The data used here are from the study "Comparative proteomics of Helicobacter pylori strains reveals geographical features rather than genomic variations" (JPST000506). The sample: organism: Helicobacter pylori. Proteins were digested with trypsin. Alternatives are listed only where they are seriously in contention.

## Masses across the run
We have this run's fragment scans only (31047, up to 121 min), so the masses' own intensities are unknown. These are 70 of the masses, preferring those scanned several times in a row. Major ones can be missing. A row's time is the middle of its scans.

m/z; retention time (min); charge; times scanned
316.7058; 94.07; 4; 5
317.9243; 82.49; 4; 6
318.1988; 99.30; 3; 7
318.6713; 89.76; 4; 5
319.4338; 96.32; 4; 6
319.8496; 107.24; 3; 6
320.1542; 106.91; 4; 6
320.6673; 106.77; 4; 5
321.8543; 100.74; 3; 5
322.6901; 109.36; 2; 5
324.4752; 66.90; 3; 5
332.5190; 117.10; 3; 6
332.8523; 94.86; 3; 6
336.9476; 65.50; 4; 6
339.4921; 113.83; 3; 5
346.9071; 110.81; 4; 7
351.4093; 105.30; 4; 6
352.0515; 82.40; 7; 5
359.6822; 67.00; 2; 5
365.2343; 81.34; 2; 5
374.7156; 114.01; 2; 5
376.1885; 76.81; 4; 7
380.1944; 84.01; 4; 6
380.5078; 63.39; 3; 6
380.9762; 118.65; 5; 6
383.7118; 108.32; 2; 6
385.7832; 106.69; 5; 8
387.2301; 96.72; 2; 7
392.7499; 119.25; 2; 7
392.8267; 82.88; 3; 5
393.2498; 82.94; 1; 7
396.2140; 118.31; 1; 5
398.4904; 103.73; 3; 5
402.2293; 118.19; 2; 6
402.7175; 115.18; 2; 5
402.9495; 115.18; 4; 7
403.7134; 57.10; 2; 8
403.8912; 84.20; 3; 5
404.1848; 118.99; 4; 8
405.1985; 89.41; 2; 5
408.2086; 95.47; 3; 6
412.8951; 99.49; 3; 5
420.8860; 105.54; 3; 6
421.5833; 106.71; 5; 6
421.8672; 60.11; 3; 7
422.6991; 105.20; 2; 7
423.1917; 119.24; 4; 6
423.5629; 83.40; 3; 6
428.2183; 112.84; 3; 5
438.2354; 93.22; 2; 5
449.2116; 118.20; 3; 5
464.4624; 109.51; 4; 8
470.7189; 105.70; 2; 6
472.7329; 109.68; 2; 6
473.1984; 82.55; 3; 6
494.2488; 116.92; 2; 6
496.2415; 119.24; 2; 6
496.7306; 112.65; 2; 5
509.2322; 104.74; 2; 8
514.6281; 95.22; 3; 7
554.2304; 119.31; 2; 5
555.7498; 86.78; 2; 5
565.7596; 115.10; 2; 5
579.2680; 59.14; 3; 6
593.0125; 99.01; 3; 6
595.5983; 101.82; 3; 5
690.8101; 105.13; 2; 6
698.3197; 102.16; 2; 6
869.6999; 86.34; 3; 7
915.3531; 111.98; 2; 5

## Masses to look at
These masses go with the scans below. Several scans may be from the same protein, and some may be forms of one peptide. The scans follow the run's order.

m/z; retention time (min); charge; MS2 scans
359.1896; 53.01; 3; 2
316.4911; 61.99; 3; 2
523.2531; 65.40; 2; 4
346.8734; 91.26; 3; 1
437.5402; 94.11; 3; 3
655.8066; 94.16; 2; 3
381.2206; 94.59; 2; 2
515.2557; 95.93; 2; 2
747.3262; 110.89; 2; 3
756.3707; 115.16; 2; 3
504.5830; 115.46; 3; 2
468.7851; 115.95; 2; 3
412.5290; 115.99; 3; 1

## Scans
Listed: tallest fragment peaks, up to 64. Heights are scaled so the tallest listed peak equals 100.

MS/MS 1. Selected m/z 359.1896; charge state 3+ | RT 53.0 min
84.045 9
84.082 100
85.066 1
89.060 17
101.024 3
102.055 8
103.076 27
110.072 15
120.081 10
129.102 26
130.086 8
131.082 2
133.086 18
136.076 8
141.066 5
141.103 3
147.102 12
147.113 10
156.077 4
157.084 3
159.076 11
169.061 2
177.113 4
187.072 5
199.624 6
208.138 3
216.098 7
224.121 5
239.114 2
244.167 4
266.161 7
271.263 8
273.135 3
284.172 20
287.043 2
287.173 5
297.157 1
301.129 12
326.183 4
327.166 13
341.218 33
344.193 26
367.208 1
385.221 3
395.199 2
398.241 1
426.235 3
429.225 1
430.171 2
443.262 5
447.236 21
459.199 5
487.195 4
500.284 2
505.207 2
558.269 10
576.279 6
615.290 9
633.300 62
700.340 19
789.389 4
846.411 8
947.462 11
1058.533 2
Matches: {"KTGGVGEYHK": "99%"}
From: Hemolysin (F7218_05725, A0A1Q2RUL0)
Labelled peaks: y1+ = 147.113 | y2+ = 284.172 | y3+ = 447.236 | y3++ = 224.121 | y4+ = 576.279 | y5+ = 633.300 | y7+ = 789.389 | y7++ = 395.199 | y8+ = 846.411 | y9+ = 947.462 | b3+ = 287.173 | b4+ = 344.193 | b5+ = 443.262 | b6+ = 500.284 | y1-H2O+ = 129.102 | y1-NH3+ = 130.086 | y2-H2O+ = 266.161 | y3-H2O+ = 429.225 | y4-H2O+ = 558.269 | y5-H2O+ = 615.290 | b4-H2O+ = 326.183 | b4-NH3+ = 327.166 | b5-NH3+ = 426.235 | int. TGG = 216.098 | int. EYH = 430.171 | int. GEYH = 487.195 | imm. E-H2O = 84.045 | imm. K-NH3 = 84.082 | imm. E = 102.055 | imm. H = 110.072 | imm. Y = 136.076

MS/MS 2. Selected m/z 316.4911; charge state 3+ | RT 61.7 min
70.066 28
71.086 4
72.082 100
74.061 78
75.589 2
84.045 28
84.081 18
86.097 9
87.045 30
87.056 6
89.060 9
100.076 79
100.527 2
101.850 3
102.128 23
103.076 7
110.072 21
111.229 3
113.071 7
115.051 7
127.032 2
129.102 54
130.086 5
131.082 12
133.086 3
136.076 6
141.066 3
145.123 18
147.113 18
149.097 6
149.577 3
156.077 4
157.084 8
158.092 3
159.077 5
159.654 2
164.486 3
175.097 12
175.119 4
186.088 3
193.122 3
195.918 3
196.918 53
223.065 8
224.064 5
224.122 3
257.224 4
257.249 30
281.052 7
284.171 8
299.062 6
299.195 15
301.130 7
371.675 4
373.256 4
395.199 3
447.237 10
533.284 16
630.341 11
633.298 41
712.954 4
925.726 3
Compared with scan 1, this peptide measures about 128.10 Da lighter. The peaks in common include scan 1's y1+, y2+, y3+, y3++, y5+ and y7++. Moved by the same mass: that scan's b3+ to 159.077 (b2+ here).
Matches: {"TGGVGEYHK": "95%"}
From: Hemolysin (F7218_05725, A0A1Q2RUL0)
Labelled peaks: y1+ = 147.113 | y1++ = 74.061 | y2+ = 284.171 | y3+ = 447.237 | y3++ = 224.122 | y5+ = 633.298 | y7++ = 395.199 | b2+ = 159.077 | y1-H2O+ = 129.102 | y1-NH3+ = 130.086 | b2-H2O+ = 141.066 | a2+ = 131.082 | imm. V = 72.082 | imm. E-H2O = 84.045 | imm. K-NH3 = 84.081 | imm. H = 110.072 | imm. Y = 136.076

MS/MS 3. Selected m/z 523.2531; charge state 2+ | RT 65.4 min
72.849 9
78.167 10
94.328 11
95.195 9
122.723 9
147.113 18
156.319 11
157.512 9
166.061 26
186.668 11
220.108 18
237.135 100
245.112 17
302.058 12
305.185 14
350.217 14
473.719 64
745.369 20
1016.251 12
Matches: {"VHLM[Oxidation]EDSAK": "99%"}
From: Hemolysin (F7218_05725, A0A1Q2RUL0)
Labelled peaks: y1+ = 147.113 | y3+ = 305.185 | y8++ = 473.719 | b2+ = 237.135 | b3+ = 350.217 | y7-CH4SO+ = 745.369

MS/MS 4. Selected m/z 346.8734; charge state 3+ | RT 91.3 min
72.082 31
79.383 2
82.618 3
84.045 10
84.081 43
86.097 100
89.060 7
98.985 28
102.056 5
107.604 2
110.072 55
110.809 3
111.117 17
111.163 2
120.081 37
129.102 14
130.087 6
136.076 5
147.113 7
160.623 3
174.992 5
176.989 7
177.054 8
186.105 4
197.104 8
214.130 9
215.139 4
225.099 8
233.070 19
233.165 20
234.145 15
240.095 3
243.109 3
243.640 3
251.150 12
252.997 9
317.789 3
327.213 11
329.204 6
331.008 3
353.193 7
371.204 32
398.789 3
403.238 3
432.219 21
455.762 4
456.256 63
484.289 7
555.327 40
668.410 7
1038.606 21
Matches: {"GRLEIVHSK": "70%", "GRLEVIHSK": "30%"}
The peaks leave doubt about the order of one residue pair.
From: UDP-N-acetylmuramoyl-L-alanyl-D-glutamate--2,6-diaminopimelate ligase (murE, A0AAW8XCD6), if the peptide is right
Labelled peaks, taking the likeliest candidate: y1+ = 147.113 | y2+ = 234.145 | y3+ = 371.204 | y3++ = 186.105 | b2+ = 214.130 | b3+ = 327.213 | b4+ = 456.256 | b6+ = 668.410 | b7++ = 403.238 | y1-H2O+ = 129.102 | y1-NH3+ = 130.087 | y3-H2O+ = 353.193 | b2-NH3+ = 197.104 | parent+ = 1038.606 | int. HS = 225.099 | imm. V = 72.082 | imm. E-H2O = 84.045 | imm. K-NH3 = 84.081 | imm. L/I = 86.097 | imm. E = 102.056 | imm. H = 110.072

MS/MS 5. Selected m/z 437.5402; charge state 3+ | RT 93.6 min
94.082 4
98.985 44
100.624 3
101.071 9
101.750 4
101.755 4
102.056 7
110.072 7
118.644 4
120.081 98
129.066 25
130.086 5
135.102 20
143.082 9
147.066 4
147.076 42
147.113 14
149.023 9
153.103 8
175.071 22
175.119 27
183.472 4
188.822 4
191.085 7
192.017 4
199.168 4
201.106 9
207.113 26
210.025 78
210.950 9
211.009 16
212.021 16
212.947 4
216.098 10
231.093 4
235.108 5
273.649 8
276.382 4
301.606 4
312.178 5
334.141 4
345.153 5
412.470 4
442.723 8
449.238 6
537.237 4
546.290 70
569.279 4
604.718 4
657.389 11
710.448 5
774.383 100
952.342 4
Matches: {"SSFSQPMPHHR": "99%"}
From: Alanine--glyoxylate aminotransferase family protein (F7218_05290, A0A7K1P0P3)
Labelled peaks: y1+ = 175.119 | y2+ = 312.178 | y3+ = 449.238 | y4+ = 546.290 | y4++ = 273.649 | y6+ = 774.383 | b2+ = 175.071 | b5+ = 537.237 | a2+ = 147.076 | int. SF-CO = 207.113 | int. SQ = 216.098 | int. SF = 235.108 | imm. Q = 101.071 | imm. H = 110.072 | imm. F = 120.081

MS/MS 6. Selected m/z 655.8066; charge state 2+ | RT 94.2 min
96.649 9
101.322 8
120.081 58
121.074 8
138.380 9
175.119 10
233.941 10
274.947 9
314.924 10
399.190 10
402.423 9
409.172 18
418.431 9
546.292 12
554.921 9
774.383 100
Same neutral mass as scan 5, in a different charge state. Shared peaks include scan 5's y1+, y4+ and y6+.
Matches: {"SSFSQPMPHHR": "90%"}
From: Alanine--glyoxylate aminotransferase family protein (F7218_05290, A0A7K1P0P3)
Labelled peaks: y1+ = 175.119 | y4+ = 546.292 | y6+ = 774.383 | b4+ = 409.172 | imm. F = 120.081

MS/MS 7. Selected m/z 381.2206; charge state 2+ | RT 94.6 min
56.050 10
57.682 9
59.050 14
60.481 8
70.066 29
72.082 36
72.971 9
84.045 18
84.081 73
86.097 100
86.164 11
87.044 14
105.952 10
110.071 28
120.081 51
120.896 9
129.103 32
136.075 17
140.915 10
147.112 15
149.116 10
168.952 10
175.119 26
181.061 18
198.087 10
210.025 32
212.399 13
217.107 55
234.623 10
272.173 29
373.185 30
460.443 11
Matches: no confident match

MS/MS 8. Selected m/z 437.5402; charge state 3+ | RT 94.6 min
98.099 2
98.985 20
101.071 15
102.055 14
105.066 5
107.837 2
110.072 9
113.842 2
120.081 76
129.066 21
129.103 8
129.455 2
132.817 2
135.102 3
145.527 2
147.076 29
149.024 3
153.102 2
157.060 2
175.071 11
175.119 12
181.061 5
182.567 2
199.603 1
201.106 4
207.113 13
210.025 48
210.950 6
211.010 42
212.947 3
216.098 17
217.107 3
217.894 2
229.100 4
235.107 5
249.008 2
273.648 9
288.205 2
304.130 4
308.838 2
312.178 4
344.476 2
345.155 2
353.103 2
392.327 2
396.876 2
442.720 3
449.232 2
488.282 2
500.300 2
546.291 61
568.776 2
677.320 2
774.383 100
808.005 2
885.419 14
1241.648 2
The same precursor as scan 5. Shared peaks include scan 5's b2+, y1+, y2+, y3+, y4+, y4++ and y6+.
Matches: {"SSFSQPMPHHR": "99%"}
From: Alanine--glyoxylate aminotransferase family protein (F7218_05290, A0A7K1P0P3)
Labelled peaks: y1+ = 175.119 | y2+ = 312.178 | y3+ = 449.232 | y4+ = 546.291 | y4++ = 273.648 | y6+ = 774.383 | y9++ = 568.776 | b2+ = 175.071 | y7-NH3+ = 885.419 | b2-H2O+ = 157.060 | b3-H2O+ = 304.130 | a2+ = 147.076 | int. PM-CO = 201.106 | int. SF-CO = 207.113 | int. SQ = 216.098 | int. PM = 229.100 | int. SF = 235.107 | imm. Q = 101.071 | imm. H = 110.072 | imm. F = 120.081

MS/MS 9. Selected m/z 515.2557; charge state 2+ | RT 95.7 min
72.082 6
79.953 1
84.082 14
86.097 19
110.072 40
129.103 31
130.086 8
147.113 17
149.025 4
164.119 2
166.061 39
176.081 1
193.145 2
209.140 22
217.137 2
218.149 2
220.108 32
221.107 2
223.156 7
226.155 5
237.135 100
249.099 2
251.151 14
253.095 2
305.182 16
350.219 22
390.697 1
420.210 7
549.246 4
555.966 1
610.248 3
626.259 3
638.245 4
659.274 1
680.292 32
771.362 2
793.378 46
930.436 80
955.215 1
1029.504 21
Against scan 3, the neutral mass is about 15.99 Da lighter. Recurring here: that scan's b2+, b3+, y1+ and y3+.
Matches: {"VHLMEDSAK": "99%"}
From: Hemolysin (F7218_05725, A0A1Q2RUL0)
Labelled peaks: y1+ = 147.113 | y2+ = 218.149 | y3+ = 305.182 | y4+ = 420.210 | y6+ = 680.292 | y7+ = 793.378 | y8+ = 930.436 | b2+ = 237.135 | b3+ = 350.219 | y1-H2O+ = 129.103 | y1-NH3+ = 130.086 | a2+ = 209.140 | parent+ = 1029.504 | int. HL-CO = 223.156 | int. HL = 251.151 | imm. V = 72.082 | imm. K-NH3 = 84.082 | imm. L/I = 86.097 | imm. H = 110.072

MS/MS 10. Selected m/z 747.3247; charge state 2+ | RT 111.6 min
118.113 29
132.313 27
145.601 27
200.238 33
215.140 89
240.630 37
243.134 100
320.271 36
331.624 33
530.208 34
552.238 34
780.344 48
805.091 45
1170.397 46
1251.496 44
Matches: {"IEDNNQLDM[Oxidation]EEK": "90%"}
From: Arginine decarboxylase (BIZ48_05400, A0A1Q9J8H4)
Labelled peaks: y4+ = 552.238 | y6+ = 780.344 | y10+ = 1251.496 | b2+ = 243.134 | a2+ = 215.140

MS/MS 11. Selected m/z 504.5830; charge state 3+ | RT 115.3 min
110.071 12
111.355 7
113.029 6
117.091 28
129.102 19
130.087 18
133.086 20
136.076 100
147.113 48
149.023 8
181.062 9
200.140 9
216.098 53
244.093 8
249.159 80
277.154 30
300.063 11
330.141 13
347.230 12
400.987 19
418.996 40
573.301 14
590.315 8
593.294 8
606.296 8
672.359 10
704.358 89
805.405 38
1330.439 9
Matches: {"LYSQNTTNNESIK": "99%"}
From: a variant or close relative of Fe(2+) transporter FeoB (feoB, Q9ZLF3)
Labelled peaks: y1+ = 147.113 | y3+ = 347.230 | y5+ = 590.315 | y6+ = 704.358 | y7+ = 805.405 | b2+ = 277.154 | b5+ = 606.296 | y1-H2O+ = 129.102 | y1-NH3+ = 130.087 | a2+ = 249.159 | int. SQ = 216.098 | int. NE = 244.093 | int. SQN = 330.141 | imm. Y = 136.076

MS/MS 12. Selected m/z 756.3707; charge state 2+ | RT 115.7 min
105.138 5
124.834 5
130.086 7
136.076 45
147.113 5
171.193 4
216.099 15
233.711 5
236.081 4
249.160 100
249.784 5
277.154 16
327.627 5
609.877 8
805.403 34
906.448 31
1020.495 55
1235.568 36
Same neutral mass as scan 11, at another charge and at about the same time. Recurring here: scan 11's b2+, y1+ and y7+.
Matches: {"LYSQNTTNNESIK": "90%"}
From: a variant or close relative of Fe(2+) transporter FeoB (feoB, Q9ZLF3)
Labelled peaks: y1+ = 147.113 | y7+ = 805.403 | y8+ = 906.448 | y9+ = 1020.495 | b2+ = 277.154 | y1-NH3+ = 130.086 | a2+ = 249.160 | int. SQ = 216.099 | imm. Y = 136.076

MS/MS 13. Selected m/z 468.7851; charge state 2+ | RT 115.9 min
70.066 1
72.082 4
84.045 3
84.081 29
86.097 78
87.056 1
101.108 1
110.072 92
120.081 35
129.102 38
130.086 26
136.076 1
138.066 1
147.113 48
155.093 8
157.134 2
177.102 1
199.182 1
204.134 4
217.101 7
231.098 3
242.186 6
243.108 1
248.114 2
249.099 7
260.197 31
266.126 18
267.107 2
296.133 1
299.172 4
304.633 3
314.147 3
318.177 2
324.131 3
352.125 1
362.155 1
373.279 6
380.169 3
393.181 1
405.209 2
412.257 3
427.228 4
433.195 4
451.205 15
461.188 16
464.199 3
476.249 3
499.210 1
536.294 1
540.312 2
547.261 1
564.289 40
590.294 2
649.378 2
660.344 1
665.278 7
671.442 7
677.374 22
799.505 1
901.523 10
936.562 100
Matches: {"HQNALILK": "50%", "HQNALIIK": "50%"}
The I/L forms fit the peaks equally well.
From: L-serine dehydratase (sdaA, Q9ZMU7)
Labelled peaks, taking the likeliest candidate: y1+ = 147.113 | y2+ = 260.197 | y3+ = 373.279 | y6+ = 671.442 | y7+ = 799.505 | b2+ = 266.126 | b3+ = 380.169 | b4+ = 451.205 | b5+ = 564.289 | b6+ = 677.374 | y1-H2O+ = 129.102 | y1-NH3+ = 130.086 | y2-H2O+ = 242.186 | b2-H2O+ = 248.114 | b2-NH3+ = 249.099 | b3-H2O+ = 362.155 | b4-H2O+ = 433.195 | b4-H2O++ = 217.101 | b5-NH3+ = 547.261 | b6-NH3+ = 660.344 | a5+ = 536.294 | a6+ = 649.378 | parent+ = 936.562 | int. QN = 243.108 | int. NAL = 299.172 | int. QNA = 314.147 | int. NALI = 412.257 | int. QNAL = 427.228 | imm. Q-NH3 = 84.045 | imm. K-NH3 = 84.081 | imm. L/I = 86.097 | imm. N = 87.056 | imm. K = 101.108 | imm. H = 110.072
Another precursor seems to contribute: HEGHFGFNASNGK, charge 3, m/z 467.88; its peaks: y2+ = 204.134 | b2+ = 267.107 | y3+ = 318.177 | b3+ = 324.131 | y4+ = 405.209 | b4+ = 461.188 | y5+ = 476.249 | y6+ = 590.294 | b6+ = 665.278

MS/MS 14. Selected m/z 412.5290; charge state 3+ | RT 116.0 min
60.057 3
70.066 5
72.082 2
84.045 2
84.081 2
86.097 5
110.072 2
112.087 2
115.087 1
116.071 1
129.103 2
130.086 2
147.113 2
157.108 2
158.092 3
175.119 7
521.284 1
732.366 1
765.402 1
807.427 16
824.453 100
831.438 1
Matches: {"M[Oxidation]QEVHDYGIK": "90%"}
From: Arginine decarboxylase (BIZ48_05400, A0A1Q9J8H4)
Labelled peaks: y1+ = 147.113 | y6+ = 732.366 | y7+ = 831.438 | y1-H2O+ = 129.103 | y1-NH3+ = 130.086 | imm. V = 72.082 | imm. E-H2O = 84.045 | imm. K-NH3 = 84.081 | imm. L/I = 86.097 | imm. H = 110.072

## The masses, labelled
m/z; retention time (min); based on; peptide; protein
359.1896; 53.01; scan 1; KTGGVGEYHK; Hemolysin (A0A1Q2RUL0)
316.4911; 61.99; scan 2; TGGVGEYHK; Hemolysin (A0A1Q2RUL0)
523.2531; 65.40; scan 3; VHLM[Oxidation]EDSAK; Hemolysin (A0A1Q2RUL0)
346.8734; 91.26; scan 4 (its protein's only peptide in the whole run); GRLEIVHSK (uncertain); murE, if the peptide is right (rests on one peptide)
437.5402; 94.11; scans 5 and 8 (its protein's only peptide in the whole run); SSFSQPMPHHR; Alanine--glyoxylate aminotransferase family protein (A0A7K1P0P3) (rests on one peptide)
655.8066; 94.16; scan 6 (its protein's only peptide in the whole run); SSFSQPMPHHR; Alanine--glyoxylate aminotransferase family protein (A0A7K1P0P3) (rests on one peptide)
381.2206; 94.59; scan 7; no label; -
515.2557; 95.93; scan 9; VHLMEDSAK; Hemolysin (A0A1Q2RUL0)
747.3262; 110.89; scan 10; IEDNNQLDM[Oxidation]EEK; Arginine decarboxylase (A0A1Q9J8H4)
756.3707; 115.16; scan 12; LYSQNTTNNESIK; a variant or close relative of feoB
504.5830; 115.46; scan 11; LYSQNTTNNESIK; a variant or close relative of feoB
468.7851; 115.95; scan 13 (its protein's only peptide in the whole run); HQNALILK (I or L uncertain); sdaA (rests on one peptide)
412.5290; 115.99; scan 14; M[Oxidation]QEVHDYGIK; Arginine decarboxylase (A0A1Q9J8H4)

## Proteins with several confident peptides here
- Scans 1, 2, 3 and 9: 3 peptides of Hemolysin (F7218_05725, A0A1Q2RUL0). These scans cover residues 100-109 and 397-405 of its 433 residues.
- Scans 10 and 14: 2 peptides of Arginine decarboxylase (BIZ48_05400, A0A1Q9J8H4). These scans cover residues 1-10 and 583-594 of its 615 residues.